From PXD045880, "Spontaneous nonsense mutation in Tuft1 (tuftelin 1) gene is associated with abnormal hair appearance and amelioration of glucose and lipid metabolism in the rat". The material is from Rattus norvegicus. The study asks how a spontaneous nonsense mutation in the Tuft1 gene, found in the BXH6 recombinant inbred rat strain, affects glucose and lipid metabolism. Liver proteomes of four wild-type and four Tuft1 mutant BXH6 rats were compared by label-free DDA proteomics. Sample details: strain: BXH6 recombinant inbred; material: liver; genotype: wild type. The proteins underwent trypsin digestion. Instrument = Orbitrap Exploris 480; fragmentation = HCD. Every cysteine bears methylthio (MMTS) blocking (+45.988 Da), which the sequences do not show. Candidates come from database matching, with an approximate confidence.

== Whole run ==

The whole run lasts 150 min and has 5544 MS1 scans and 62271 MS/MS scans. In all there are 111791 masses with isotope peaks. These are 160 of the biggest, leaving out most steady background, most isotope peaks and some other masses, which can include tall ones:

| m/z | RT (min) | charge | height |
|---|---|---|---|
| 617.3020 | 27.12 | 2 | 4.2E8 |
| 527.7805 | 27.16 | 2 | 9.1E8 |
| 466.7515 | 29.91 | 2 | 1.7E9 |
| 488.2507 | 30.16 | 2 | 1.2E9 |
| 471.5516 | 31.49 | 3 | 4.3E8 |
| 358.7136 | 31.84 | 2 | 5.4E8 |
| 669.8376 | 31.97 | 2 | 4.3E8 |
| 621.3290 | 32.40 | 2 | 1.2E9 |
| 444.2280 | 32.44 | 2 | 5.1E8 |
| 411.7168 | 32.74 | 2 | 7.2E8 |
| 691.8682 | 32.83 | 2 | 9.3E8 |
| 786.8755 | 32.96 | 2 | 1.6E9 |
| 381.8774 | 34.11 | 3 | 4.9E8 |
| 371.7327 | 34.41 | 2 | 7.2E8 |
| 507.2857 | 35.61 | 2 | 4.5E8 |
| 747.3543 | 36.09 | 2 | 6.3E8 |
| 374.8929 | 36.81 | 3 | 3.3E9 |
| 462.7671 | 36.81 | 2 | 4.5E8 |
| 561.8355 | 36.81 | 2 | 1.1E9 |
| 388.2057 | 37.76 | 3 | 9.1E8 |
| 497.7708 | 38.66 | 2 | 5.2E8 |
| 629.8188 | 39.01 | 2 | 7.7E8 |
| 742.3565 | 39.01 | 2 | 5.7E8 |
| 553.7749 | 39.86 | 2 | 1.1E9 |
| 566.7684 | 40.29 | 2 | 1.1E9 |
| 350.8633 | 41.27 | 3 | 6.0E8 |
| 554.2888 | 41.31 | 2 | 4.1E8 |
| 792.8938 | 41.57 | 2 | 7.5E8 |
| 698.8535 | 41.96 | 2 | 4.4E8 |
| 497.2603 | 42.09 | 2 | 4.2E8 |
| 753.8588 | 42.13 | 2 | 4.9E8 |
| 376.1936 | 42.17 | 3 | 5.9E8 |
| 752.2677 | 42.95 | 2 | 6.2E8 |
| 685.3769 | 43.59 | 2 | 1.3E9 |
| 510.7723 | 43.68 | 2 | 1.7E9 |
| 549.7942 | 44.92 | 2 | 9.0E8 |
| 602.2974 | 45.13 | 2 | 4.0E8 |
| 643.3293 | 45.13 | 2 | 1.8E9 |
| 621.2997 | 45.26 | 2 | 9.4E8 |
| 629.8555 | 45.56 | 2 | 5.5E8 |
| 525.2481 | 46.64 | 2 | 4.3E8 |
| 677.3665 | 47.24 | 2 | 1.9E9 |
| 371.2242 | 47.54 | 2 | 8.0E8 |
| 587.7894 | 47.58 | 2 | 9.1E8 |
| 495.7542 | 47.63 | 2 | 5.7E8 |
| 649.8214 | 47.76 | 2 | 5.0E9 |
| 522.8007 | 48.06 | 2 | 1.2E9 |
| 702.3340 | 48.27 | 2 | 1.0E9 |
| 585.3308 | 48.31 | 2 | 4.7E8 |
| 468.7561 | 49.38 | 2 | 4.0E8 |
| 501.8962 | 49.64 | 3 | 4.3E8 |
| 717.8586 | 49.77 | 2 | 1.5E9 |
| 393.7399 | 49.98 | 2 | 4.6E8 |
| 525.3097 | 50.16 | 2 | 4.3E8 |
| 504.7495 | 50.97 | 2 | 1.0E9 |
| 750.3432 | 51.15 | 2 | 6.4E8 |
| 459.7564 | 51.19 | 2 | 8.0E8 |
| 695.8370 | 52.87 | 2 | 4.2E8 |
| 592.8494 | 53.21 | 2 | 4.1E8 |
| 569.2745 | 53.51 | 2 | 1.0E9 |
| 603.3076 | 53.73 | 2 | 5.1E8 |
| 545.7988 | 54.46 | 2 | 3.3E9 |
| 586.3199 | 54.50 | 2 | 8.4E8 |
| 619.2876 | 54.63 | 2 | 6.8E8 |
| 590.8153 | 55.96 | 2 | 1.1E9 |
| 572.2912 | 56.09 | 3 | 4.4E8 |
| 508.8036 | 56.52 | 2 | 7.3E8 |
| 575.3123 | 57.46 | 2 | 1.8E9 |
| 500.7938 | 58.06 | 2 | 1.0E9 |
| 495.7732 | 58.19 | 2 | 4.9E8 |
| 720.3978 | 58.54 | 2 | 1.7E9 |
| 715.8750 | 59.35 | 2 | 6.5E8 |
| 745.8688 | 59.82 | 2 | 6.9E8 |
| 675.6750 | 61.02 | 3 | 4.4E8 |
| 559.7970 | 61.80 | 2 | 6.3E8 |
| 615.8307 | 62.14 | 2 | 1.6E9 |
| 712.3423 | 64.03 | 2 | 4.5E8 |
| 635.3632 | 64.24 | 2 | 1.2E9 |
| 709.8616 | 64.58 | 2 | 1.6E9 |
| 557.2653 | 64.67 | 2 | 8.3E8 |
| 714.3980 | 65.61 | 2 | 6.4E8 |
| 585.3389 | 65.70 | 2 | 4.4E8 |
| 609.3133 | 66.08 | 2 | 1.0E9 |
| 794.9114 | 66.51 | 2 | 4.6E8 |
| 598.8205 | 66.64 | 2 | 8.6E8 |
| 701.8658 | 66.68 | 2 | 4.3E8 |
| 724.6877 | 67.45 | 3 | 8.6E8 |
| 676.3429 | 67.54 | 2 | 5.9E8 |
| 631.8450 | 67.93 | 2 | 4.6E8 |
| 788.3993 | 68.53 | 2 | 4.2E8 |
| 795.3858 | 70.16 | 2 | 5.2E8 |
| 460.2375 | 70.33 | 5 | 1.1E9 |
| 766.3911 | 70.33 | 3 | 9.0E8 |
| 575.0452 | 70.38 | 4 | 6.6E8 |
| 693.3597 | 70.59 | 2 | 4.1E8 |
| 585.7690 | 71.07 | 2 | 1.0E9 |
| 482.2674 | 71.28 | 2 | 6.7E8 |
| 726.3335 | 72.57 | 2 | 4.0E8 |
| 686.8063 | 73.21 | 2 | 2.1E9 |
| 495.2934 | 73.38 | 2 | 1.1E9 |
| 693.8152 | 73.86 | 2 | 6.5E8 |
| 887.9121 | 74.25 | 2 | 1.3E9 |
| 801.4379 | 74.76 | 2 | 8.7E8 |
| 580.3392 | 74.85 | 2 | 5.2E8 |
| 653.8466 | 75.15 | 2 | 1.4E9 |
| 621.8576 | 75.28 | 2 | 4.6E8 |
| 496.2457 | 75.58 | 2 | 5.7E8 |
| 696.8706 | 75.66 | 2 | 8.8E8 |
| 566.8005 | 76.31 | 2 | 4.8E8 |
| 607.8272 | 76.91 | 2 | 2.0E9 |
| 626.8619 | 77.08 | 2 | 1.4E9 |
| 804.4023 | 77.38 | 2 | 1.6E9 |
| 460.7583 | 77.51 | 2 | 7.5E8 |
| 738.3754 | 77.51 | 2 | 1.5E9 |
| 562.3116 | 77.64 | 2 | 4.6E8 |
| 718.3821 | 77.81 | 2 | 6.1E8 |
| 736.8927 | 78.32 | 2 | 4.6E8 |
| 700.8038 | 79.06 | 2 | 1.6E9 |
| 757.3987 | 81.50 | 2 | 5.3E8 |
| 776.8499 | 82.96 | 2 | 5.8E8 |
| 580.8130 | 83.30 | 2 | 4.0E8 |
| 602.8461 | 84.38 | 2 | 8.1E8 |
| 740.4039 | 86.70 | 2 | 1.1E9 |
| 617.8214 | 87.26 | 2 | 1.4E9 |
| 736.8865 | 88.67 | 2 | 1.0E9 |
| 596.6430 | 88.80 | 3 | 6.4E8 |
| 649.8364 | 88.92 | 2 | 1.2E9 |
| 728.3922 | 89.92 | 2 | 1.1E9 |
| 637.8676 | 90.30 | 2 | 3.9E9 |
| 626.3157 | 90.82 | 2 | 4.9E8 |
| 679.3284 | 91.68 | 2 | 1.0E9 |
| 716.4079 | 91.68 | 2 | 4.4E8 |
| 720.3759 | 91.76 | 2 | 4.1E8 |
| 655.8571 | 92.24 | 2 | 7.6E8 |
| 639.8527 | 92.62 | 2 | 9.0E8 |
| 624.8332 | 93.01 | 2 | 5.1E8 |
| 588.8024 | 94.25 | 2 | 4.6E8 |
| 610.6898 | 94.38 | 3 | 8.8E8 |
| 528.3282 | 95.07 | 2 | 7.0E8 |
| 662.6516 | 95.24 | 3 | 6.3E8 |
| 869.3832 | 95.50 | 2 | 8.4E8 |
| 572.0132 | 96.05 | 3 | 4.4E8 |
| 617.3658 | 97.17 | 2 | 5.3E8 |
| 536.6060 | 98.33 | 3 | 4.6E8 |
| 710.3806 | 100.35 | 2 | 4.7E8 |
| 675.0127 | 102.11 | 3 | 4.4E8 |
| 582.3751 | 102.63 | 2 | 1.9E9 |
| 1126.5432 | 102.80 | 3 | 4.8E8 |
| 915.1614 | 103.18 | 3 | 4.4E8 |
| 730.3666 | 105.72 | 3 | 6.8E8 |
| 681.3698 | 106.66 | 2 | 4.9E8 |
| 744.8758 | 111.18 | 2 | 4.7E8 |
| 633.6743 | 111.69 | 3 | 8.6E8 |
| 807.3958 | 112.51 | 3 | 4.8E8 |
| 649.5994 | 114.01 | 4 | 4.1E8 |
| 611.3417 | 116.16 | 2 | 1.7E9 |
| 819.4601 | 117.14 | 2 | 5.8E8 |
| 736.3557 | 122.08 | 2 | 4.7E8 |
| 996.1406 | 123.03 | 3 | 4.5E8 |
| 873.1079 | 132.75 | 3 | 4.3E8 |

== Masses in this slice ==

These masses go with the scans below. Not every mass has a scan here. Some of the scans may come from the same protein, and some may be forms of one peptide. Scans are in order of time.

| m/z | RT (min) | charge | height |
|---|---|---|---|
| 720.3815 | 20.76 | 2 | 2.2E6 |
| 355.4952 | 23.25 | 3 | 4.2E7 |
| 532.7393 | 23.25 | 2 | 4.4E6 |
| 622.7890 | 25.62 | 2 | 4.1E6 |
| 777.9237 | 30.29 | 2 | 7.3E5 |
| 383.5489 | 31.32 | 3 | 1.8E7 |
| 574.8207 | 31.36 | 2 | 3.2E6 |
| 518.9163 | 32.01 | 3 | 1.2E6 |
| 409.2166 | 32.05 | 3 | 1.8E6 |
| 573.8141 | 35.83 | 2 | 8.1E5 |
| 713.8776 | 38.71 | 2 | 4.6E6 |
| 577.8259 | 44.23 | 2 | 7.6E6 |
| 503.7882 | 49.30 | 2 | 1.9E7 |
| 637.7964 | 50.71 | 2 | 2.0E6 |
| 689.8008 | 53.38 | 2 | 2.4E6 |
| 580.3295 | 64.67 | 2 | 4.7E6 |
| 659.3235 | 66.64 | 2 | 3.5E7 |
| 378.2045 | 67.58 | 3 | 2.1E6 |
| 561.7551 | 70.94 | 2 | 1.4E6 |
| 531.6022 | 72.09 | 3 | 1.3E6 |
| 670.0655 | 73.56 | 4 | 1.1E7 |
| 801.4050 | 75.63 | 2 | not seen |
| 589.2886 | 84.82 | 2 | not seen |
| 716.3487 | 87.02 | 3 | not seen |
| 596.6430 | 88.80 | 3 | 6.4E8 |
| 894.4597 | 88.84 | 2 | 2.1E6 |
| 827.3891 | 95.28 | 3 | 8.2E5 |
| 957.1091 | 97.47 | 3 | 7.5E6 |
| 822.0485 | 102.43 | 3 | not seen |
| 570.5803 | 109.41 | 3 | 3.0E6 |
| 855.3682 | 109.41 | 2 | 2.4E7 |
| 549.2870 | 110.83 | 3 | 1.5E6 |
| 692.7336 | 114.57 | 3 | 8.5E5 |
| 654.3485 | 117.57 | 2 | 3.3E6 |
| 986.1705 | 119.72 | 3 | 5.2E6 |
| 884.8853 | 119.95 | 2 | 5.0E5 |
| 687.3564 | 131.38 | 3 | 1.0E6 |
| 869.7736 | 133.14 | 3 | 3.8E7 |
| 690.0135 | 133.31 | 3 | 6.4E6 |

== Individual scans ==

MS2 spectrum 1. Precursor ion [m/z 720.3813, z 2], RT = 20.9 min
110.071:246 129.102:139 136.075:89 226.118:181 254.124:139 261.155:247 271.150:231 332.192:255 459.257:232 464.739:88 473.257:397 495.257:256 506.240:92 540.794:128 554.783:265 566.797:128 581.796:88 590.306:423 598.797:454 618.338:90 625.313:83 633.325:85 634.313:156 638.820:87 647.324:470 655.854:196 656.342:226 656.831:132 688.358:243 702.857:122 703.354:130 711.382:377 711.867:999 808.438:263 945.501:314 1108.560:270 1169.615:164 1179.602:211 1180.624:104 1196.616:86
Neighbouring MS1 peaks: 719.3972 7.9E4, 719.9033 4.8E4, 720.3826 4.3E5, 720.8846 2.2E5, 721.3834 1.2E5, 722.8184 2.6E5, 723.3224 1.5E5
Sequence: NRPINVNHYANK - 0.99
Peak identities:
* 261.155 = y(2) +NK
* 332.192 = y(3) +A
* 495.257 = y(4) +Y
* 1169.615 = y(10)
* 271.150 = b(2) +NR
* 808.438 = b(7)
* 945.501 = b(8) +H
* 473.257 = b(8)++
* 1108.560 = b(9) +Y
* 554.783 = b(9)++
* 1179.602 = b(10) +A
* 590.306 = b(10)++
* 647.324 = b(11)++ +N
* 129.102 = y(1)-H2O
* 254.124 = b(2)-NH3
* 464.739 = b(8)-NH3++
* 581.796 = b(10)-NH3++
* 638.820 = b(11)-NH3++
* 711.382 = parent-H2O++
* 711.867 = parent-NH3++
* 110.071 = imm. H
* 136.075 = imm. Y

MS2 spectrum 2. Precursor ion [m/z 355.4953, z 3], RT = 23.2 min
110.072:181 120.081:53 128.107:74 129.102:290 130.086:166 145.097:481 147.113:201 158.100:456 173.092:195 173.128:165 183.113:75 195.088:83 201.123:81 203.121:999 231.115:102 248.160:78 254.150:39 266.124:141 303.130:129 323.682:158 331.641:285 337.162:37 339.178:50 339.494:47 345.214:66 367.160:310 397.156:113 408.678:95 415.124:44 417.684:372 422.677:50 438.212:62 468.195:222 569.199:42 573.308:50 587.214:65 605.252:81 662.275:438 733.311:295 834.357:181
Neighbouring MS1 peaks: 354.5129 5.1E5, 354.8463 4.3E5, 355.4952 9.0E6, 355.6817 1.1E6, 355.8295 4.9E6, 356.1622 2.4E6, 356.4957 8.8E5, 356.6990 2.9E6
Sequence: MVTAGHACTK - 0.99
Peak identities:
* 147.113 = y(1) +K
* 248.160 = y(2) +T
* 397.156 = y(3) +C
* 468.195 = y(4) +A
* 605.252 = y(5) +H
* 303.130 = y(5)++
* 662.275 = y(6) +G
* 331.641 = y(6)++
* 733.311 = y(7) +A
* 367.160 = y(7)++
* 834.357 = y(8) +T
* 417.684 = y(8)++
* 231.115 = b(2) +MV
* 129.102 = y(1)-H2O
* 130.086 = y(1)-NH3
* 408.678 = y(8)-H2O++
* 203.121 = a(2)
* 145.097 = int TA-CO
* 173.092 = int TA
* 173.128 = int VT-CO
* 183.113 = int VT-H2O
* 195.088 = int GH
* 201.123 = int VT
* 266.124 = int AGH
* 337.162 = int AGHA
* 415.124 = int GHAC
* 110.072 = imm. H

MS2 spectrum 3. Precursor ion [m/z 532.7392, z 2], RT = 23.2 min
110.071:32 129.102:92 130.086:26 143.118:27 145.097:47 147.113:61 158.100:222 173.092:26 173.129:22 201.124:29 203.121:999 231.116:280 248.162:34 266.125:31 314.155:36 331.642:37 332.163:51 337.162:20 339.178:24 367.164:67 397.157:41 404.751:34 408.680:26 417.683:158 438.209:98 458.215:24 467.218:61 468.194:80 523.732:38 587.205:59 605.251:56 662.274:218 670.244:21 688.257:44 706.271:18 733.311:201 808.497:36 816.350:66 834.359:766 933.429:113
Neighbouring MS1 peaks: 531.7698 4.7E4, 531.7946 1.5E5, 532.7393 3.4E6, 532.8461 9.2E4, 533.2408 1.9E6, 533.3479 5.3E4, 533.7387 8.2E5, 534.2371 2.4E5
Same neutral mass as scan 2, at another charge and at about the same time. The peaks in common include that scan's y(4), y(5), y(6), y(6)++, y(7), y(7)++, y(8) and y(8)++.
Sequence: MVTAGHACTK - 0.99
Peak identities:
* 147.113 = y(1) +K
* 248.162 = y(2) +T
* 397.157 = y(3) +C
* 468.194 = y(4) +A
* 605.251 = y(5) +H
* 662.274 = y(6) +G
* 331.642 = y(6)++
* 733.311 = y(7) +A
* 367.164 = y(7)++
* 834.359 = y(8) +T
* 417.683 = y(8)++
* 933.429 = y(9) +V
* 467.218 = y(9)++
* 231.116 = b(2) +MV
* 332.163 = b(3) +T
* 129.102 = y(1)-H2O
* 130.086 = y(1)-NH3
* 816.350 = y(8)-H2O
* 408.680 = y(8)-H2O++
* 458.215 = y(9)-H2O++
* 314.155 = b(3)-H2O
* 203.121 = a(2)
* 523.732 = parent-H2O++
* 145.097 = int TA-CO
* 173.092 = int TA
* 173.129 = int VT-CO
* 201.124 = int VT
* 266.125 = int AGH
* 337.162 = int AGHA
* 110.071 = imm. H

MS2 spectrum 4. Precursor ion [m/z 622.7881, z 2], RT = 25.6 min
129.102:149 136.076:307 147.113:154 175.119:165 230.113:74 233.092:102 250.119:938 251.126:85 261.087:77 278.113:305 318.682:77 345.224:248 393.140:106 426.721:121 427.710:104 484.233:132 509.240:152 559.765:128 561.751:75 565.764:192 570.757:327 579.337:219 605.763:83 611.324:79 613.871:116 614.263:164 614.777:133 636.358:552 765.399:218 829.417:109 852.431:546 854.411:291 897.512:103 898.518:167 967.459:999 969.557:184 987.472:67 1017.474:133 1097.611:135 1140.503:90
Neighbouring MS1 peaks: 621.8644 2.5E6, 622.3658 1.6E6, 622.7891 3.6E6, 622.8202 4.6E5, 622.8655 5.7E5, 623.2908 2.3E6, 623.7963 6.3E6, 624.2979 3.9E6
Sequence: NYDSEGPHGLR - 0.99
Peak identities:
* 175.119 = y(1) +R
* 345.224 = y(3) +GL
* 579.337 = y(5) +PH
* 636.358 = y(6) +G
* 318.682 = y(6)++
* 765.399 = y(7) +E
* 852.431 = y(8) +S
* 426.721 = y(8)++
* 967.459 = y(9) +D
* 484.233 = y(9)++
* 565.764 = y(10)++ +Y
* 278.113 = b(2) +NY
* 393.140 = b(3) +D
* 261.087 = b(2)-NH3
* 250.119 = a(2)
* 136.076 = imm. Y

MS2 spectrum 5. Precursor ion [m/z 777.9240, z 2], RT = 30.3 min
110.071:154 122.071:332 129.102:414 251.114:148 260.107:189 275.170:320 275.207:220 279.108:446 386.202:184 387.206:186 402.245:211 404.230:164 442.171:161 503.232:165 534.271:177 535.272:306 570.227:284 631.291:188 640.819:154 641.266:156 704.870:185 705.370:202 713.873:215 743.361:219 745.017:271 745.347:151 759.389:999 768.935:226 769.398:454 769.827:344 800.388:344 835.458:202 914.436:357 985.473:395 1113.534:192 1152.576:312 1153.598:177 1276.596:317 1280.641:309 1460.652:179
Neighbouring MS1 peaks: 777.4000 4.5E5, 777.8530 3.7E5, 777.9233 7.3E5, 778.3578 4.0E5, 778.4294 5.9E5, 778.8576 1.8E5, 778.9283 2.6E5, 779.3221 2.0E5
Sequence: (+42.01)-AHRFPALTSEQKK - 0.90
Peak identities:
* 275.207 = y(2) +KK
* 251.114 = b(2) +(+42.01)-AH
* 835.458 = b(7)
* 1152.576 = b(10) +TSE
* 1280.641 = b(11) +Q
* 640.819 = b(11)++
* 704.870 = b(12)++ +K
* 129.102 = y(1)-H2O
* 386.202 = int EQK
* 110.071 = imm. H
* 705.370 = b(12)++ iso1

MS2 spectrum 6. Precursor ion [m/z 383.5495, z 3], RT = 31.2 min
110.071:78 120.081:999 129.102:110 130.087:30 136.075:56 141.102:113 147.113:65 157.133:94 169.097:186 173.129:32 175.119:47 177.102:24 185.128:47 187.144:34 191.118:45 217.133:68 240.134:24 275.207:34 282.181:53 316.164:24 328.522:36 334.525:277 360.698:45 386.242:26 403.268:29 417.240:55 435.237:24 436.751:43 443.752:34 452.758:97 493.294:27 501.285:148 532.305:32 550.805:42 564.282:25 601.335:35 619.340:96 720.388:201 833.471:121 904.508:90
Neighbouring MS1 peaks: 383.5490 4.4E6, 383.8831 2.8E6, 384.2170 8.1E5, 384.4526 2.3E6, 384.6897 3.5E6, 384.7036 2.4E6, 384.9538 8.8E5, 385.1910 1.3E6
Sequence: FPALTSEQKK - 0.99
Peak identities:
* 147.113 = y(1) +K
* 275.207 = y(2) +K
* 403.268 = y(3) +Q
* 532.305 = y(4) +E
* 619.340 = y(5) +S
* 720.388 = y(6) +T
* 360.698 = y(6)++
* 833.471 = y(7) +L
* 417.240 = y(7)++
* 904.508 = y(8) +A
* 452.758 = y(8)++
* 501.285 = y(9)++ +P
* 334.525 = y(9)+++
* 316.164 = b(3) +FPA
* 129.102 = y(1)-H2O
* 130.087 = y(1)-NH3
* 386.242 = y(3)-NH3
* 601.335 = y(5)-H2O
* 443.752 = y(8)-H2O++
* 217.133 = a(2)
* 141.102 = int PA-CO
* 157.133 = int AL-CO
* 169.097 = int PA
* 185.128 = int AL
* 282.181 = int PAL
* 120.081 = imm. F

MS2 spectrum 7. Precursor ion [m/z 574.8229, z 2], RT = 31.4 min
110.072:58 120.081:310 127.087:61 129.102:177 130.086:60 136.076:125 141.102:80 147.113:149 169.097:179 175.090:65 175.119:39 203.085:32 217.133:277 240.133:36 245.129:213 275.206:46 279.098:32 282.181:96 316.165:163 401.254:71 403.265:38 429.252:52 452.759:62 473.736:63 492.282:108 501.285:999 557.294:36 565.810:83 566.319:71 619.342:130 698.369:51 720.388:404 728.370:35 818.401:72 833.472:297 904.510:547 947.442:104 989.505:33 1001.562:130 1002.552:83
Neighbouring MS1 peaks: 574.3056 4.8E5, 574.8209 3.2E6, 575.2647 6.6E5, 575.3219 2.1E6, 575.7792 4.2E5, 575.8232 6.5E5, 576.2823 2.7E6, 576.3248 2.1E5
Same neutral mass as scan 6, at another charge and at about the same time. The peaks in common include scan 6's y(2), y(3), y(5), y(6), y(7), y(8), y(8)++ and y(9)++.
Sequence: FPALTSEQKK - 0.99
Peak identities:
* 147.113 = y(1) +K
* 275.206 = y(2) +K
* 403.265 = y(3) +Q
* 619.342 = y(5) +SE
* 720.388 = y(6) +T
* 833.472 = y(7) +L
* 904.510 = y(8) +A
* 452.759 = y(8)++
* 1001.562 = y(9) +P
* 501.285 = y(9)++
* 245.129 = b(2) +FP
* 316.165 = b(3) +A
* 429.252 = b(4) +L
* 129.102 = y(1)-H2O
* 130.086 = y(1)-NH3
* 492.282 = y(9)-H2O++
* 217.133 = a(2)
* 401.254 = a(4)
* 565.810 = parent-H2O++
* 141.102 = int PA-CO
* 169.097 = int PA
* 282.181 = int PAL
* 120.081 = imm. F

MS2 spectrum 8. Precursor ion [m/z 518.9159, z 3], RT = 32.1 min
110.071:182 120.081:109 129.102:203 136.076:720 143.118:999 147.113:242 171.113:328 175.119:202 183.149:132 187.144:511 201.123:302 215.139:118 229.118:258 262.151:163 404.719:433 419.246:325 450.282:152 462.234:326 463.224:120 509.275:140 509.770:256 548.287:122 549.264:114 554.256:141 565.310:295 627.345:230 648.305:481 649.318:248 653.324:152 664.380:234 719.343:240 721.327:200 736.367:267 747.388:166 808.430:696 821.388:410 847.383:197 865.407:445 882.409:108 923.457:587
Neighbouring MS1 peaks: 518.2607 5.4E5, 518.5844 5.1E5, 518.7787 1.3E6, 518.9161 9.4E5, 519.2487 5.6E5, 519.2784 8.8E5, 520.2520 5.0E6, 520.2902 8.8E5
Sequence: ISQEHLADHFDSR - 0.90
Peak identities:
* 175.119 = y(1) +R
* 262.151 = y(2) +S
* 549.264 = y(9)++
* 721.327 = y(12)++ +SQE
* 201.123 = b(2) +IS
* 110.071 = imm. H
* 120.081 = imm. F

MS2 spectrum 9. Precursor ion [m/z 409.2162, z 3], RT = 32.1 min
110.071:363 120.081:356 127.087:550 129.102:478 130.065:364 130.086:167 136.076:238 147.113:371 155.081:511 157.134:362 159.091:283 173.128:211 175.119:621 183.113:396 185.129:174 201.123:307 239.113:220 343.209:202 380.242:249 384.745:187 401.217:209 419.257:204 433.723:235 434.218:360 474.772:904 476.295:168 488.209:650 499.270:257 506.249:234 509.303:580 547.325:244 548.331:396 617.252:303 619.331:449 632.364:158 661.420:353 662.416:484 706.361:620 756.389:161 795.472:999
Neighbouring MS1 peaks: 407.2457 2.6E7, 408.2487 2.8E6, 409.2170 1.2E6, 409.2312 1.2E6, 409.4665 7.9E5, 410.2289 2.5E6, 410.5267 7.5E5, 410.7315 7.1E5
Sequence: EVLQHLETEK - 0.90
Peak identities:
* 147.113 = y(1) +K
* 506.249 = y(4) +ETE
* 619.331 = y(5) +L
* 756.389 = y(6) +H
* 499.270 = y(8)++ +LQ
* 129.102 = y(1)-H2O
* 130.086 = y(1)-NH3
* 433.723 = y(7)-H2O++
* 434.218 = y(7)-NH3++
* 201.123 = a(2)
* 110.071 = imm. H

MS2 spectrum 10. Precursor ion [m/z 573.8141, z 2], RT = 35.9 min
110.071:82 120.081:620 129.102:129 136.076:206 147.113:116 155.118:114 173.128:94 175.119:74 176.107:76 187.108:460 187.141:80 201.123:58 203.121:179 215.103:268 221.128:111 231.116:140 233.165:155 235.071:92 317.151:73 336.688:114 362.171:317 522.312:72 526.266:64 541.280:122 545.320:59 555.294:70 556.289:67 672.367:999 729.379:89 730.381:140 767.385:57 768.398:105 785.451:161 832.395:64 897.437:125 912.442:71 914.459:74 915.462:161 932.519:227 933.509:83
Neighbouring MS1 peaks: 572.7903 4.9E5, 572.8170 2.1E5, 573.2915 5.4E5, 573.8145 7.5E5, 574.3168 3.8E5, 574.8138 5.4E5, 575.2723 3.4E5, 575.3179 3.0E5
Sequence: DVFIPQDGKK - 0.90
Peak identities:
* 147.113 = y(1) +K
* 672.367 = y(6)
* 336.688 = y(6)++
* 785.451 = y(7) +I
* 932.519 = y(8) +F
* 215.103 = b(2) +DV
* 362.171 = b(3) +F
* 129.102 = y(1)-H2O
* 187.108 = a(2)
* 526.266 = int PQDGK
* 120.081 = imm. F

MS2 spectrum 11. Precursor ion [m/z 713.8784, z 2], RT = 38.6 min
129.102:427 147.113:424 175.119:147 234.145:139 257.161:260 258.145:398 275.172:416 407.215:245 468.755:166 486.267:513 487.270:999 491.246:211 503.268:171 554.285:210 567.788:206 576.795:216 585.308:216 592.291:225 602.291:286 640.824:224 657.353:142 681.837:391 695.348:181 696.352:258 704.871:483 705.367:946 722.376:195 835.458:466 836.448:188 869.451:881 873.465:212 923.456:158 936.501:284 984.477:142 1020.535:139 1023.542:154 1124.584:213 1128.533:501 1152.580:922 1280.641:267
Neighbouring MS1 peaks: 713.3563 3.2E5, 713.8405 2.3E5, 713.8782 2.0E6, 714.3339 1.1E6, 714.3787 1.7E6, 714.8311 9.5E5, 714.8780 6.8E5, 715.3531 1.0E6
Compared with scan 5, this peptide measures about 128.09 Da lighter. The peaks in common include that scan's b(7), b(10), b(11) and b(11)++. Shifted by that mass: scan 5's y(2) to 147.113 (y(1) here).
Sequence: (+42.01)-AHRFPALTSEQK - 0.99
Peak identities:
* 147.113 = y(1) +K
* 275.172 = y(2) +Q
* 491.246 = y(4) +SE
* 592.291 = y(5) +T
* 873.465 = y(8) +PAL
* 1020.535 = y(9) +F
* 657.353 = y(11)++ +HR
* 407.215 = b(3) +(+42.01)-AHR
* 554.285 = b(4) +F
* 722.376 = b(6) +PA
* 835.458 = b(7) +L
* 936.501 = b(8) +T
* 468.755 = b(8)++
* 1023.542 = b(9) +S
* 1152.580 = b(10) +E
* 576.795 = b(10)++
* 1280.641 = b(11) +Q
* 640.824 = b(11)++
* 129.102 = y(1)-H2O
* 257.161 = y(2)-H2O
* 258.145 = y(2)-NH3
* 503.268 = b(9)-H2O++
* 567.788 = b(10)-H2O++
* 1124.584 = a(10)
* 704.871 = parent-H2O++

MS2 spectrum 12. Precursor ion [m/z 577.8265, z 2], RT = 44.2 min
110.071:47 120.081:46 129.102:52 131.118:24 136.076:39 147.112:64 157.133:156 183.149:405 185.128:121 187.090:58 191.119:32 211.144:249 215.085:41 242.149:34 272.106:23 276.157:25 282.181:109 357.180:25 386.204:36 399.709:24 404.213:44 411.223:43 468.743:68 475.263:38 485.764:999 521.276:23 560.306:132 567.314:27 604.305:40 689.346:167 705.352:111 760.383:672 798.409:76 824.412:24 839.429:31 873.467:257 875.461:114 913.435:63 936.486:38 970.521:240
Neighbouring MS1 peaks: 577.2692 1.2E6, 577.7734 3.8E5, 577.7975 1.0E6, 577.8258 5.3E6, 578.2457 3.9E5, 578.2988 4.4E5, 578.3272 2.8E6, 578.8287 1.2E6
Sequence: LAPLAEGVQEK - 0.99
Peak identities:
* 147.112 = y(1) +K
* 276.157 = y(2) +E
* 404.213 = y(3) +Q
* 560.306 = y(5) +GV
* 689.346 = y(6) +E
* 760.383 = y(7) +A
* 873.467 = y(8) +L
* 970.521 = y(9) +P
* 485.764 = y(9)++
* 185.128 = b(2) +LA
* 282.181 = b(3) +P
* 129.102 = y(1)-H2O
* 386.204 = y(3)-H2O
* 157.133 = a(2)
* 183.149 = int PL-CO
* 211.144 = int PL
* 411.223 = int PLAE
* 567.314 = int PLAEGV

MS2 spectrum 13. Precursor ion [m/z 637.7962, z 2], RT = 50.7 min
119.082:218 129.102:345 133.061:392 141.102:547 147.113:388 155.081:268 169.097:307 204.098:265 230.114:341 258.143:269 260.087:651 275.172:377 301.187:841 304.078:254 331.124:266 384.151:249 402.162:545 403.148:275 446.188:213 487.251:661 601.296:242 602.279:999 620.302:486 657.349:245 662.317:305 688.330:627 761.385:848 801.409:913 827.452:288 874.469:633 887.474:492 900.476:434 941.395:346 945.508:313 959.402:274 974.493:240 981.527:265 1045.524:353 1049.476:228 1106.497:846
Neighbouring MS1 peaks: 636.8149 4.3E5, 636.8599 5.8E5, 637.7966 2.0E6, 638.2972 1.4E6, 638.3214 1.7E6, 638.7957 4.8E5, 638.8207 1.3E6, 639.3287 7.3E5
Sequence: APGCVLSNPDQK - 0.99
Peak identities:
* 147.113 = y(1) +K
* 275.172 = y(2) +Q
* 487.251 = y(4) +PD
* 601.296 = y(5) +N
* 688.330 = y(6) +S
* 801.409 = y(7) +L
* 900.476 = y(8) +V
* 1049.476 = y(9) +C
* 1106.497 = y(10) +G
* 602.279 = y(11)++ +P
* 169.097 = b(2) +AP
* 129.102 = y(1)-H2O
* 258.143 = y(2)-NH3
* 141.102 = a(2)
* 155.081 = int PG
* 304.078 = int PGC
* 403.148 = int PGCV

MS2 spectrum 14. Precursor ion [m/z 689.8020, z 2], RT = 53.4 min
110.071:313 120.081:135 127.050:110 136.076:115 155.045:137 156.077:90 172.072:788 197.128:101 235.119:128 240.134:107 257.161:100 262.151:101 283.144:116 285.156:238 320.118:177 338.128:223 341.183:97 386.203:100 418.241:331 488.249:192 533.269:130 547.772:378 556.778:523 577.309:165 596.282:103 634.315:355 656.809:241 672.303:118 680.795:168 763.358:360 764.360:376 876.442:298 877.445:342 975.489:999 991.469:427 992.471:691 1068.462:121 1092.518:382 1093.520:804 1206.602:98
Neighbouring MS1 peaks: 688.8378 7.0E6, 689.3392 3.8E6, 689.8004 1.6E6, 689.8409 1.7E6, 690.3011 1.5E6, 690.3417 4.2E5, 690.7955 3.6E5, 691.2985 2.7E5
Sequence: FYSGGLAYCHSK - 0.60 or another sequence or form - 0.40
Peak identities:
* 1068.462 = y(10)
* 283.144 = a(2)
* 680.795 = parent-H2O++
* 110.071 = imm. H
* 120.081 = imm. F
* 136.076 = imm. Y

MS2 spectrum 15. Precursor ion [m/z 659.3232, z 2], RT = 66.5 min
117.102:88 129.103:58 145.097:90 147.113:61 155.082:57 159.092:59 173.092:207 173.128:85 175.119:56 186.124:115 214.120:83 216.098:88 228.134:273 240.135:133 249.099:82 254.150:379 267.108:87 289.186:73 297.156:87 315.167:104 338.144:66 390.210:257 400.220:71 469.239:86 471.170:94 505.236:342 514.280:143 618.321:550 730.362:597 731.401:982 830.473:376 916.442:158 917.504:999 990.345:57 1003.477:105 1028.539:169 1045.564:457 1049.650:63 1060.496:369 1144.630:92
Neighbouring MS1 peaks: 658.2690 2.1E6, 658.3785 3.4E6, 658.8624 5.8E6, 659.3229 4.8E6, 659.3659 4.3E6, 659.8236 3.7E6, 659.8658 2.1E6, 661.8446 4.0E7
Sequence: GSIGSWPEEDLK - 0.90
Peak identities:
* 147.113 = y(1) +K
* 730.362 = y(6)
* 916.442 = y(7) +W
* 1003.477 = y(8) +S
* 1060.496 = y(9) +G
* 315.167 = b(4)
* 129.103 = y(1)-H2O
* 240.135 = b(3)-H2O
* 297.156 = b(4)-H2O
* 471.170 = int PEED
* 159.092 = imm. W
Likely co-fragmented peptide: ATVQSVLLDSAGR [z=2] - b(2) 173.092, y(1) 175.119, y(4) 390.210, b(4) 400.220, y(5) 505.236, y(6) 618.321, y(7) 731.401, y(8) 830.473, y(9) 917.504, y(10) 1045.564, y(11) 1144.630

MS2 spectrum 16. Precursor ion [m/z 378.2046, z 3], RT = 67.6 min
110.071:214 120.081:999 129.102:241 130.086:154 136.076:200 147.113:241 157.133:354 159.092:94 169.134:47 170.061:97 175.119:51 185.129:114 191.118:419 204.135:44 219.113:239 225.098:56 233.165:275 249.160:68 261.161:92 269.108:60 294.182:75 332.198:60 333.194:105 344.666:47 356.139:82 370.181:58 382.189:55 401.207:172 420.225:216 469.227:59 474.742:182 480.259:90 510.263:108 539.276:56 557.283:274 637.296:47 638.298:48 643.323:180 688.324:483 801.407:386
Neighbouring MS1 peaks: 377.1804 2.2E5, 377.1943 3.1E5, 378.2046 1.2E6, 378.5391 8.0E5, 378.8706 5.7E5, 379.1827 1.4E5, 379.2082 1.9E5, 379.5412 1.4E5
Sequence: LAFLMHSWK - 0.99
Peak identities:
* 147.113 = y(1) +K
* 333.194 = y(2) +W
* 420.225 = y(3) +S
* 557.283 = y(4) +H
* 688.324 = y(5) +M
* 344.666 = y(5)++
* 801.407 = y(6) +L
* 401.207 = y(6)++
* 474.742 = y(7)++ +F
* 510.263 = y(8)++ +A
* 185.129 = b(2) +LA
* 332.198 = b(3) +F
* 129.102 = y(1)-H2O
* 130.086 = y(1)-NH3
* 539.276 = y(4)-H2O
* 157.133 = a(2)
* 191.118 = int AF-CO
* 219.113 = int AF
* 225.098 = int HS
* 233.165 = int FL-CO
* 261.161 = int FL
* 269.108 = int MH
* 356.139 = int MHS
* 382.189 = int LMH
* 469.227 = int LMHS
* 110.071 = imm. H
* 120.081 = imm. F
* 159.092 = imm. W

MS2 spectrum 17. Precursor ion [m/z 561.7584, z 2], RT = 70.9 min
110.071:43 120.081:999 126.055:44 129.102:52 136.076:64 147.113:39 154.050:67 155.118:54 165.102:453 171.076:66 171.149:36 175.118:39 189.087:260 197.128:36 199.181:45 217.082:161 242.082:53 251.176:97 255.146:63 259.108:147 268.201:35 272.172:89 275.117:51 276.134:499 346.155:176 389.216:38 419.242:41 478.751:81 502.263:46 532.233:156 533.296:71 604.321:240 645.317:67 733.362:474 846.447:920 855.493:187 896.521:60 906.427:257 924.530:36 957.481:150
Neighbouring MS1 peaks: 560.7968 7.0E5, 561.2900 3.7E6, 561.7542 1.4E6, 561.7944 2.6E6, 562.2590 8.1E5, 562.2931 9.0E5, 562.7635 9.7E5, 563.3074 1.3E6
Sequence: no peptide assigned
Part of the spectrum fits: FQIEANFPR [z=2] - y(1) 175.118, y(2) 272.172, b(2) 276.134, b(3) 389.216, y(3) 419.242, y(5) 604.321, y(6) 733.362, y(7) 846.447

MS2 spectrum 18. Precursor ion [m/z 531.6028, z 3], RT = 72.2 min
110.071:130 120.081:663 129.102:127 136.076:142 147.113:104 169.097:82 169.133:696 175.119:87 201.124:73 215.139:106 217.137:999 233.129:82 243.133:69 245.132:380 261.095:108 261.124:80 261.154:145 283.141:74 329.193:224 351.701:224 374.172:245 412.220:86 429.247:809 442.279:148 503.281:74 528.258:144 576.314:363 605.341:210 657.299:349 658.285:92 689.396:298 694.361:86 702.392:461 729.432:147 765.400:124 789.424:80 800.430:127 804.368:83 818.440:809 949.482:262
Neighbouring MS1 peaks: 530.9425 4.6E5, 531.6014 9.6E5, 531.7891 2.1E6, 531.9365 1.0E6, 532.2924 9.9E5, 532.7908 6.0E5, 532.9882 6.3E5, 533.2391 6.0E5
Sequence: HGYAVEFSPYLPGR - 0.99
Peak identities:
* 175.119 = y(1) +R
* 329.193 = y(3) +PG
* 442.279 = y(4) +L
* 605.341 = y(5) +Y
* 702.392 = y(6) +P
* 351.701 = y(6)++
* 789.424 = y(7) +S
* 528.258 = b(5)
* 657.299 = b(6) +E
* 804.368 = b(7) +F
* 110.071 = imm. H
* 120.081 = imm. F
* 136.076 = imm. Y

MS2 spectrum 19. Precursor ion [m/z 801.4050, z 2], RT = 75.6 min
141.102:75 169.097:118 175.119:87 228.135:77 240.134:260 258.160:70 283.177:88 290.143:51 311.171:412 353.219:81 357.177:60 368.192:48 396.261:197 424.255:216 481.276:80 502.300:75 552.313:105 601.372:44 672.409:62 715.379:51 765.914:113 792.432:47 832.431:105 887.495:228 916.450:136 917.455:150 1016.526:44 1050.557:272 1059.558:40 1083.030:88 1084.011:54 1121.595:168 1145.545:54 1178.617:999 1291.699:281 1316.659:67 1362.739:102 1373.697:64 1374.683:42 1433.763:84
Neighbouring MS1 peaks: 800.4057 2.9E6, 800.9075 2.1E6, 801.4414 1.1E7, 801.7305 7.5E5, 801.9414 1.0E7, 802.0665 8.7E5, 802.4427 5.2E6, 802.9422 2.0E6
Sequence: WVEQNLGPQFVER - 0.90
Peak identities:
* 175.119 = y(1) +R
* 832.431 = y(7)
* 1059.558 = y(9) +NL
* 1316.659 = y(11) +EQ
* 258.160 = a(2)

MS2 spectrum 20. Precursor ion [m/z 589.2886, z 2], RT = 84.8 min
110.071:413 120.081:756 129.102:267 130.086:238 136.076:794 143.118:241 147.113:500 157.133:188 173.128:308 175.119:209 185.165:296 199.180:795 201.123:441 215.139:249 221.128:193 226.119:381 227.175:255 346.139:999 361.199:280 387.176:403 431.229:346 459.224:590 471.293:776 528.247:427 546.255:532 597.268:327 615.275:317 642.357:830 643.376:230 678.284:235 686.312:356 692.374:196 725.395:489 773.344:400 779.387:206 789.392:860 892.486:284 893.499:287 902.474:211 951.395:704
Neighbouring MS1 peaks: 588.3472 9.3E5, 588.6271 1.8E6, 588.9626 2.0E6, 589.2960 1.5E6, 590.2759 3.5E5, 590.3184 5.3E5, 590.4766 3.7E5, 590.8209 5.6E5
Sequence: LLSWSDDWR - 0.90
Peak identities:
* 175.119 = y(1) +R
* 361.199 = y(2) +W
* 678.284 = y(5) +SDD
* 951.395 = y(7) +SW
* 227.175 = b(2) +LL
* 199.180 = a(2)

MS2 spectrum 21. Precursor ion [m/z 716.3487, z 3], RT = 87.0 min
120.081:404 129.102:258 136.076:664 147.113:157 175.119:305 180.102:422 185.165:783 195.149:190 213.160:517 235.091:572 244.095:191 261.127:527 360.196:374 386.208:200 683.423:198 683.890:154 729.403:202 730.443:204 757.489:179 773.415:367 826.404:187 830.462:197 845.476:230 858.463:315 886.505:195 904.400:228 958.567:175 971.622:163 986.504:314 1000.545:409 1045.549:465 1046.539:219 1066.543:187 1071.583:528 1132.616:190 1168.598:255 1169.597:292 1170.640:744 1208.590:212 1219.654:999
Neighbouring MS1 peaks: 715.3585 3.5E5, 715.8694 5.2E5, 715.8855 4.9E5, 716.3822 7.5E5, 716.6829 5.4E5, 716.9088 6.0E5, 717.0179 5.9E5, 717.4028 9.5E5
Sequence: ISDQCPSSLAIQENANALAR - 0.60 or another sequence or form - 0.40
Peak identities:
* 175.119 = y(1) +R
* 729.403 = y(7)
* 986.504 = y(9) +QE
* 1170.640 = y(11) +AI

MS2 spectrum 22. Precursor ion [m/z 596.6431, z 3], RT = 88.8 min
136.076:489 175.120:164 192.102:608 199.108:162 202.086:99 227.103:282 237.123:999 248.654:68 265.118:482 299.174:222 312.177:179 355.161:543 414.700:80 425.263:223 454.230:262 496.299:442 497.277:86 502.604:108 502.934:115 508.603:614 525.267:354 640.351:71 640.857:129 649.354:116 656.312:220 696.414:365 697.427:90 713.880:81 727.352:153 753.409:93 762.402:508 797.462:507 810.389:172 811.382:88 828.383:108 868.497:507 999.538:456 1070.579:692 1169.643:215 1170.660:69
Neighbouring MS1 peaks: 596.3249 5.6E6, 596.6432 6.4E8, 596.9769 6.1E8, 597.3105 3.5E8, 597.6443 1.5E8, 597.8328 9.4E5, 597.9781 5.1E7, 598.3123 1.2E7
Sequence: YTPEQVAMATVTALHR - 0.99
Peak identities:
* 175.120 = y(1) +R
* 312.177 = y(2) +H
* 425.263 = y(3) +L
* 496.299 = y(4) +A
* 248.654 = y(4)++
* 299.174 = y(5)++ +T
* 696.414 = y(6) +V
* 797.462 = y(7) +T
* 868.497 = y(8) +A
* 999.538 = y(9) +M
* 1070.579 = y(10) +A
* 1169.643 = y(11) +V
* 649.354 = y(12)++ +Q
* 713.880 = y(13)++ +E
* 762.402 = y(14)++ +P
* 508.603 = y(14)+++
* 265.118 = b(2) +YT
* 640.351 = y(12)-H2O++
* 237.123 = a(2)
* 199.108 = int TP
* 227.103 = int PE
* 355.161 = int PEQ
* 454.230 = int PEQV
* 525.267 = int PEQVA
* 136.076 = imm. Y

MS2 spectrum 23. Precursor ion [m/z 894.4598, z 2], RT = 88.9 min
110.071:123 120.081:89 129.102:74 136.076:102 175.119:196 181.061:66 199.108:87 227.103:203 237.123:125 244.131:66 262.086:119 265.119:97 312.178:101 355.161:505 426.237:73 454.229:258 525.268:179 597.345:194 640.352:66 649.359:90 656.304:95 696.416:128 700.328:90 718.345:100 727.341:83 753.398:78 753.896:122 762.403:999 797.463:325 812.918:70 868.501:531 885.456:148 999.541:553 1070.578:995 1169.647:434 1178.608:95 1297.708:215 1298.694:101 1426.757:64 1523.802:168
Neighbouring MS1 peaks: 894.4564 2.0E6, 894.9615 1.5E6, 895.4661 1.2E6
Same neutral mass as scan 22, in a different charge state and at about the same time. The peaks in common include scan 22's y(6), y(7), y(8), y(9), y(10), y(11), y(12)++ and y(14)++.
Sequence: YTPEQVAMATVTALHR - 0.99
Peak identities:
* 175.119 = y(1) +R
* 312.178 = y(2) +H
* 597.345 = y(5) +TAL
* 696.416 = y(6) +V
* 797.463 = y(7) +T
* 868.501 = y(8) +A
* 999.541 = y(9) +M
* 1070.578 = y(10) +A
* 1169.647 = y(11) +V
* 1297.708 = y(12) +Q
* 649.359 = y(12)++
* 1426.757 = y(13) +E
* 1523.802 = y(14) +P
* 762.403 = y(14)++
* 265.119 = b(2) +YT
* 718.345 = b(6)
* 426.237 = y(8)-NH3++
* 640.352 = y(12)-H2O++
* 753.398 = y(14)-H2O++
* 753.896 = y(14)-NH3++
* 700.328 = b(6)-H2O
* 237.123 = a(2)
* 885.456 = parent-H2O++
* 199.108 = int TP
* 227.103 = int PE
* 355.161 = int PEQ
* 454.229 = int PEQV
* 525.268 = int PEQVA
* 656.304 = int PEQVAM
* 110.071 = imm. H
* 136.076 = imm. Y

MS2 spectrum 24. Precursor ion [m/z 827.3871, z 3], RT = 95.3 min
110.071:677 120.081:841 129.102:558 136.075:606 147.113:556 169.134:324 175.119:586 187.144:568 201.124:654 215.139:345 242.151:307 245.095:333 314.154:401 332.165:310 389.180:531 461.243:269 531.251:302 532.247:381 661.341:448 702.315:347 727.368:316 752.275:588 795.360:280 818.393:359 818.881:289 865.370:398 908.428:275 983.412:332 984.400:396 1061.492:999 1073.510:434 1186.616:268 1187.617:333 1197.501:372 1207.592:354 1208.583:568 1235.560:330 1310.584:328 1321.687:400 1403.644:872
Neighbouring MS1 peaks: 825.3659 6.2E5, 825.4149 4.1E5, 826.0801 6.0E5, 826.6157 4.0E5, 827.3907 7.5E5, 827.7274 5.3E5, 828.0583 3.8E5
Sequence: VMTIPYQPM(+15.99)PASSPVICAGGQDR - 0.85 or another sequence or form - 0.15
Peak identities:
* 175.119 = y(1) +R
* 532.247 = y(5)
* 752.275 = y(7) +CA
* 865.370 = y(8) +I
* 1061.492 = y(10) +PV
* 531.251 = y(10)++
* 1235.560 = y(12) +SS
* 1403.644 = y(14) +PA
* 702.315 = y(14)++
* 332.165 = b(3) +VMT
* 314.154 = b(3)-H2O
* 389.180 = int PYQ
* 136.075 = imm. Y

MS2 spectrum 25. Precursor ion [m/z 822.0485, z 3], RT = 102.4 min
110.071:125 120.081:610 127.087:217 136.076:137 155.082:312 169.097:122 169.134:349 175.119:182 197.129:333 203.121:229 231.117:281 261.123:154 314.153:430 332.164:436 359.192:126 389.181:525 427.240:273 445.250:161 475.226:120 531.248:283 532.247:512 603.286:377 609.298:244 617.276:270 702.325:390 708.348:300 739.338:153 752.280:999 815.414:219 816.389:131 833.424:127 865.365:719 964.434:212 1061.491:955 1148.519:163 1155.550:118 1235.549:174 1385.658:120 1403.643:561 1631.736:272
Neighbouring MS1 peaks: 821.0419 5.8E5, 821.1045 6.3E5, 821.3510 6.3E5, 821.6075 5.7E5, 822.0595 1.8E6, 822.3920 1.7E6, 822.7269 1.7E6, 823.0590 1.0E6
Compared with scan 24, this peptide measures about 16.02 Da lighter. The peaks in common include that scan's y(1), y(5), y(7), y(8), y(10), y(10)++, y(12) and y(14)++.
Sequence: VMTIPYQPMPASSPVICAGGQDR - 0.90
Peak identities:
* 175.119 = y(1) +R
* 475.226 = y(4) +GQD
* 532.247 = y(5) +G
* 603.286 = y(6) +A
* 752.280 = y(7) +C
* 865.365 = y(8) +I
* 964.434 = y(9) +V
* 1061.491 = y(10) +P
* 531.248 = y(10)++
* 1148.519 = y(11) +S
* 1235.549 = y(12) +S
* 702.325 = y(14)++ +PA
* 1631.736 = y(16) +PM
* 231.117 = b(2) +VM
* 332.164 = b(3) +T
* 445.250 = b(4) +I
* 833.424 = b(7) +PYQ
* 314.153 = b(3)-H2O
* 427.240 = b(4)-H2O
* 815.414 = b(7)-H2O
* 1385.658 = b(13)-H2O
* 203.121 = a(2)
* 169.097 = int PA
* 169.134 = int PV-CO
* 197.129 = int PV
* 261.123 = int PY
* 389.181 = int PYQ
* 617.276 = int PYQPM
* 136.076 = imm. Y

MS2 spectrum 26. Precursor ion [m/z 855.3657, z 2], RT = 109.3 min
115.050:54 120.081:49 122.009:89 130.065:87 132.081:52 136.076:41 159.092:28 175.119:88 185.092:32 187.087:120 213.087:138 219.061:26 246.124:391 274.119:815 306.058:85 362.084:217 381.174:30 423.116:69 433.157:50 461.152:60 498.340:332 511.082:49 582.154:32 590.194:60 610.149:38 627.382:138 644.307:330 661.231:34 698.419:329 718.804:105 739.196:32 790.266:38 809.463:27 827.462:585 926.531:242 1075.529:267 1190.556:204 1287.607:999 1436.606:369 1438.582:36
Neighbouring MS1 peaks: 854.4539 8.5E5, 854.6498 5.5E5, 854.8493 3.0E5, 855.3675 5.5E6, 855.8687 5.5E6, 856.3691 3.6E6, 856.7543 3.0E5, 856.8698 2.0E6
Sequence: SWCPDCVEAEPIIR - 0.99
Peak identities:
* 175.119 = y(1) +R
* 498.340 = y(4) +PII
* 627.382 = y(5) +E
* 698.419 = y(6) +A
* 827.462 = y(7) +E
* 926.531 = y(8) +V
* 1075.529 = y(9) +C
* 1190.556 = y(10) +D
* 1287.607 = y(11) +P
* 644.307 = y(11)++
* 1436.606 = y(12) +C
* 718.804 = y(12)++
* 274.119 = b(2) +SW
* 423.116 = b(3) +C
* 246.124 = a(2)
* 185.092 = int PD-CO
* 213.087 = int PD
* 362.084 = int CPD
* 461.152 = int PDCV
* 511.082 = int CPDC
* 590.194 = int PDCVE
* 661.231 = int PDCVEA
* 159.092 = imm. W

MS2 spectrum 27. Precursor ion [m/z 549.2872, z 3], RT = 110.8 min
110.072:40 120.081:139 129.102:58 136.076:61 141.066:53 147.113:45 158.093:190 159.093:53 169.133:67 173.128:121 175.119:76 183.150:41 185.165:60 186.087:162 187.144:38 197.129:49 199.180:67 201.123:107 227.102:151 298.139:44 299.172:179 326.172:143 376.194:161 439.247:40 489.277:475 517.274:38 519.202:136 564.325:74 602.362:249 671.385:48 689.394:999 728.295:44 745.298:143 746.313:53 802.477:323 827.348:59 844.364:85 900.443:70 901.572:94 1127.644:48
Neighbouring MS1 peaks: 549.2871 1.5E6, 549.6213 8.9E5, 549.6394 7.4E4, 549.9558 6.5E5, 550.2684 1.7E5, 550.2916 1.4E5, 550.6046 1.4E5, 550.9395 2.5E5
Sequence: NALCAPEVISLINSR - 0.99
Peak identities:
* 175.119 = y(1) +R
* 376.194 = y(3) +NS
* 489.277 = y(4) +I
* 602.362 = y(5) +L
* 689.394 = y(6) +S
* 802.477 = y(7) +I
* 1127.644 = y(10) +PEV
* 564.325 = y(10)++
* 186.087 = b(2) +NA
* 299.172 = b(3) +L
* 519.202 = b(5) +CA
* 745.298 = b(7) +PE
* 844.364 = b(8) +V
* 671.385 = y(6)-H2O
* 827.348 = b(8)-NH3
* 158.093 = a(2)
* 173.128 = int IS-CO
* 201.123 = int IS
* 227.102 = int PE
* 298.139 = int APE
* 326.172 = int PEV

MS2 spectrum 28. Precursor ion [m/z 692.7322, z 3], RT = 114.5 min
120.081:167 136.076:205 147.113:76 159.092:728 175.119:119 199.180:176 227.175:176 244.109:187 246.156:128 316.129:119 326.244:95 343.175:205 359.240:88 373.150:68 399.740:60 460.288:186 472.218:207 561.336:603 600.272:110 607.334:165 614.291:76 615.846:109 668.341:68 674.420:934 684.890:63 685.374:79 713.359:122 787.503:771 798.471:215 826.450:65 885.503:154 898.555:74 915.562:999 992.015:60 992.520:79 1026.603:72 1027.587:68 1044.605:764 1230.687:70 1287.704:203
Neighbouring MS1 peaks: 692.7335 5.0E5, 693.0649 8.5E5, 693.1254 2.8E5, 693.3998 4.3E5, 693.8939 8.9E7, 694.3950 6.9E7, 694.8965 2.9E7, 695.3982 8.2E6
Sequence: LIVIGFISGYQSPTGLSPVK - 0.90
Peak identities:
* 147.113 = y(1) +K
* 798.471 = y(8)
* 399.740 = y(8)++
* 885.503 = y(9) +S
* 227.175 = b(2) +LI
* 326.244 = b(3) +V
* 199.180 = a(2)
* 120.081 = imm. F
* 136.076 = imm. Y

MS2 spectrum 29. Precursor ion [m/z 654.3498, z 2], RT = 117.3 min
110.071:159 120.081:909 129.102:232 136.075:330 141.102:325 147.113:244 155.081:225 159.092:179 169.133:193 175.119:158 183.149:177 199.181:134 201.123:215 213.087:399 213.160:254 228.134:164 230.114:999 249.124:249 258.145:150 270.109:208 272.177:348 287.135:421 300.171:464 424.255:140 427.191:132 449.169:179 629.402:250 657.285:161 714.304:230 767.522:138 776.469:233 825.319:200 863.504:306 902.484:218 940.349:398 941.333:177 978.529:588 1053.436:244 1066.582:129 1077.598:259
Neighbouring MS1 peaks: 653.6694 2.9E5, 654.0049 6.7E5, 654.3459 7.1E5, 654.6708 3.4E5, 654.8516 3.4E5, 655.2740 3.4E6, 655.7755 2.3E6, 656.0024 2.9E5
Sequence: ETVDSFLDLLR - 0.99
Peak identities:
* 175.119 = y(1) +R
* 629.402 = y(5)
* 776.469 = y(6) +F
* 863.504 = y(7) +S
* 978.529 = y(8) +D
* 1077.598 = y(9) +V
* 213.087 = b(2)-H2O
* 120.081 = imm. F

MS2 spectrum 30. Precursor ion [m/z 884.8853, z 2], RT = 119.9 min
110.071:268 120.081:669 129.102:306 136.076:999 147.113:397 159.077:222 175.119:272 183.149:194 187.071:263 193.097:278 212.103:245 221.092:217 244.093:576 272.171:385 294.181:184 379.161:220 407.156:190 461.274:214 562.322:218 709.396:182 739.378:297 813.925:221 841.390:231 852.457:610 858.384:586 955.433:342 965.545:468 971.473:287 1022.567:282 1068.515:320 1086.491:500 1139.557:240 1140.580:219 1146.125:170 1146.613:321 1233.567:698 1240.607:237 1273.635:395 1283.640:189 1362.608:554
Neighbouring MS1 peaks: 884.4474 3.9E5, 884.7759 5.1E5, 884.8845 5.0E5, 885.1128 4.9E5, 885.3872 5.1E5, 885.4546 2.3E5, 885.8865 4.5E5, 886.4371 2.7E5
Sequence: DAGYEFDICFTSVQK - 0.99
Peak identities:
* 147.113 = y(1) +K
* 461.274 = y(4) +SVQ
* 562.322 = y(5) +T
* 709.396 = y(6) +F
* 858.384 = y(7) +C
* 971.473 = y(8) +I
* 1086.491 = y(9) +D
* 1233.567 = y(10) +F
* 1362.608 = y(11) +E
* 187.071 = b(2) +DA
* 244.093 = b(3) +G
* 407.156 = b(4) +Y
* 129.102 = y(1)-H2O
* 159.077 = a(2)
* 379.161 = a(4)
* 193.097 = int GY-CO
* 221.092 = int GY
* 120.081 = imm. F
* 136.076 = imm. Y

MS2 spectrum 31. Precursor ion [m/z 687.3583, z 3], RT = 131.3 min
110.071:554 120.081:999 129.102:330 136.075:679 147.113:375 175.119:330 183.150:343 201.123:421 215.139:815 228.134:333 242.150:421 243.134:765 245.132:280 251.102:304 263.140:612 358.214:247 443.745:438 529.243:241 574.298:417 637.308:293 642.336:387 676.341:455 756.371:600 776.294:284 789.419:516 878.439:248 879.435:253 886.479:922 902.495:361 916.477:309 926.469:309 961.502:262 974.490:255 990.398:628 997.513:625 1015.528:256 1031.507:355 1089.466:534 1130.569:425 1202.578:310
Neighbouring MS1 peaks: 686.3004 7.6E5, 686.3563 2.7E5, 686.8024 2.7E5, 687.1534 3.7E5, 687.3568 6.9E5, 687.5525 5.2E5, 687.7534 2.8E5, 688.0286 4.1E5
Sequence: MGTLLLMVDEAPLSVEWR - 0.90
Peak identities:
* 175.119 = y(1) +R
* 676.341 = y(5)
* 789.419 = y(6) +L
* 886.479 = y(7) +P
* 443.745 = y(7)++
* 974.490 = b(9)

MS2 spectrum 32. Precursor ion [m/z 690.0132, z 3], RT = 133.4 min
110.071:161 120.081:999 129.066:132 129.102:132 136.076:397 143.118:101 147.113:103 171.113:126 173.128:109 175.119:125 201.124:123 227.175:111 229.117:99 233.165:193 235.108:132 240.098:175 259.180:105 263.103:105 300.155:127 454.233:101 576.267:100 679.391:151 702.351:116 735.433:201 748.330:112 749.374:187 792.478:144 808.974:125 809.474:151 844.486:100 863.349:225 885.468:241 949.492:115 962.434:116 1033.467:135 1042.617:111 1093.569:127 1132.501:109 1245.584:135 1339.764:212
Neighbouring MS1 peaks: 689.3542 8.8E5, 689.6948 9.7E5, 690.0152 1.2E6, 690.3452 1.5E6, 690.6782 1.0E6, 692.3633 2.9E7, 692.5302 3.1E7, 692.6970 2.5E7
Sequence: FIGLESIFQAVDYMYSGK - 0.90
Peak identities:
* 147.113 = y(1) +K
* 454.233 = y(4) +YSG
* 748.330 = y(6) +YM
* 863.349 = y(7) +D
* 962.434 = y(8) +V
* 1033.467 = y(9) +A
* 129.102 = y(1)-H2O
* 702.351 = y(12)-H2O++
* 233.165 = a(2)
* 300.155 = int GLE
* 120.081 = imm. F
* 136.076 = imm. Y

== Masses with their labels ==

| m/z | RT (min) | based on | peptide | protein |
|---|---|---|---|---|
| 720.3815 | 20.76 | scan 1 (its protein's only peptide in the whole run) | NRPINVNHYANK | Ninj1 (rests on one peptide) |
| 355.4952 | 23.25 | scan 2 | MVTAGHACTK | a variant or close relative of Aldob |
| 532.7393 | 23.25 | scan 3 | MVTAGHACTK | a variant or close relative of Aldob |
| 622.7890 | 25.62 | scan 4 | NYDSEGPHGLR | Ggact |
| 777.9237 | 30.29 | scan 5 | (+42.01)-AHRFPALTSEQKK | Aldob |
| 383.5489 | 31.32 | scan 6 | FPALTSEQKK | Aldob |
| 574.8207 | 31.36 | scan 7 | FPALTSEQKK | Aldob |
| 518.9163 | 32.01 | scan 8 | ISQEHLADHFDSR | Plcg1 |
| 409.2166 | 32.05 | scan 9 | EVLQHLETEK | Rabggta |
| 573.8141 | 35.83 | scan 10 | DVFIPQDGKK | Cars1 |
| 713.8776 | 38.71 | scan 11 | (+42.01)-AHRFPALTSEQK | Aldob |
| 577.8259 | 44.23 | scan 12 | LAPLAEGVQEK | Apoa4 |
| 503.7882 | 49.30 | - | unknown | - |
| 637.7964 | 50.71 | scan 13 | APGCVLSNPDQK | a variant or close relative of Nfia |
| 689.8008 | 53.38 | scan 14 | FYSGGLAYCHSK (uncertain) | Rdh11, if the peptide is right |
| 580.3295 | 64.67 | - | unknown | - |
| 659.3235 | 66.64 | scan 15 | GSIGSWPEEDLK | Mvk |
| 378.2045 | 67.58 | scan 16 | LAFLMHSWK | Cars1 |
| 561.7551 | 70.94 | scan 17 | unknown | - |
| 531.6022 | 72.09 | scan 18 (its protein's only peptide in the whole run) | HGYAVEFSPYLPGR | Pex7 (rests on one peptide) |
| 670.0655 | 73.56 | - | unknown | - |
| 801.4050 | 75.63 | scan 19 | WVEQNLGPQFVER | Nt5c |
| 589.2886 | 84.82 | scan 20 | LLSWSDDWR | Nt5c |
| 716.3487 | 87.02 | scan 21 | ISDQCPSSLAIQENANALAR (uncertain) | Aldob, if the peptide is right |
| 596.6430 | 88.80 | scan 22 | YTPEQVAMATVTALHR | Aldob |
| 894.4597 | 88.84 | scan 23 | YTPEQVAMATVTALHR | Aldob |
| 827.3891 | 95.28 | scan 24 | VMTIPYQPM(+15.99)PASSPVICAGGQDR | a variant or close relative of Pcbp2 |
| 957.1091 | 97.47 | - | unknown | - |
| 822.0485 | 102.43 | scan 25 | VMTIPYQPMPASSPVICAGGQDR | a variant or close relative of Pcbp2 |
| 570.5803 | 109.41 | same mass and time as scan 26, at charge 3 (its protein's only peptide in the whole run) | SWCPDCVEAEPIIR | Txndc17 (rests on one peptide) |
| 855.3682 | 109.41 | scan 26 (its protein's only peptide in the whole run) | SWCPDCVEAEPIIR | Txndc17 (rests on one peptide) |
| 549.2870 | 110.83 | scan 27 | NALCAPEVISLINSR | Faf2 |
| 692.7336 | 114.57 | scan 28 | LIVIGFISGYQSPTGLSPVK | Ptgr3 |
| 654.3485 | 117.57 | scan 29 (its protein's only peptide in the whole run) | ETVDSFLDLLR | Slc1a4 (rests on one peptide) |
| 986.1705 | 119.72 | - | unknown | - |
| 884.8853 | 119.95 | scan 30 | DAGYEFDICFTSVQK | Pgam1 |
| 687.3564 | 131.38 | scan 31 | MGTLLLMVDEAPLSVEWR | Rabggta |
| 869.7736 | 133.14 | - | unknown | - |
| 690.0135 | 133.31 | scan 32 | FIGLESIFQAVDYMYSGK | Ptgr3 |

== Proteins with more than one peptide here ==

- Scans 2, 3, 5, 6, 7, 11, 22 and 23: 5 peptides of Fructose-bisphosphate aldolase B (Aldob, P00884) or of its close relatives. Scan 21 may belong here too.
- Scans 9 and 31: 2 peptides of Geranylgeranyl transferase type-2 subunit alpha (Rabggta, Q08602). These scans cover residues 71-80 and 271-288 of its 567 residues.
- Scans 10 and 16: 2 peptides of Cysteine--tRNA ligase, cytoplasmic (Cars1, A6HYC6). These scans cover residues 123-132 and 514-522 of its 831 residues.
- Scans 19 and 20: 2 peptides of 5', 3'-nucleotidase, cytosolic (Nt5c, D3ZWR1). These scans cover residues 176-188 and 241-249 of its 259 residues.
- Scans 28 and 32: 2 peptides of 15-oxoprostaglandin 13-reductase (Ptgr3, D4A264). These scans cover residues 266-285 and 343-360 of its 377 residues.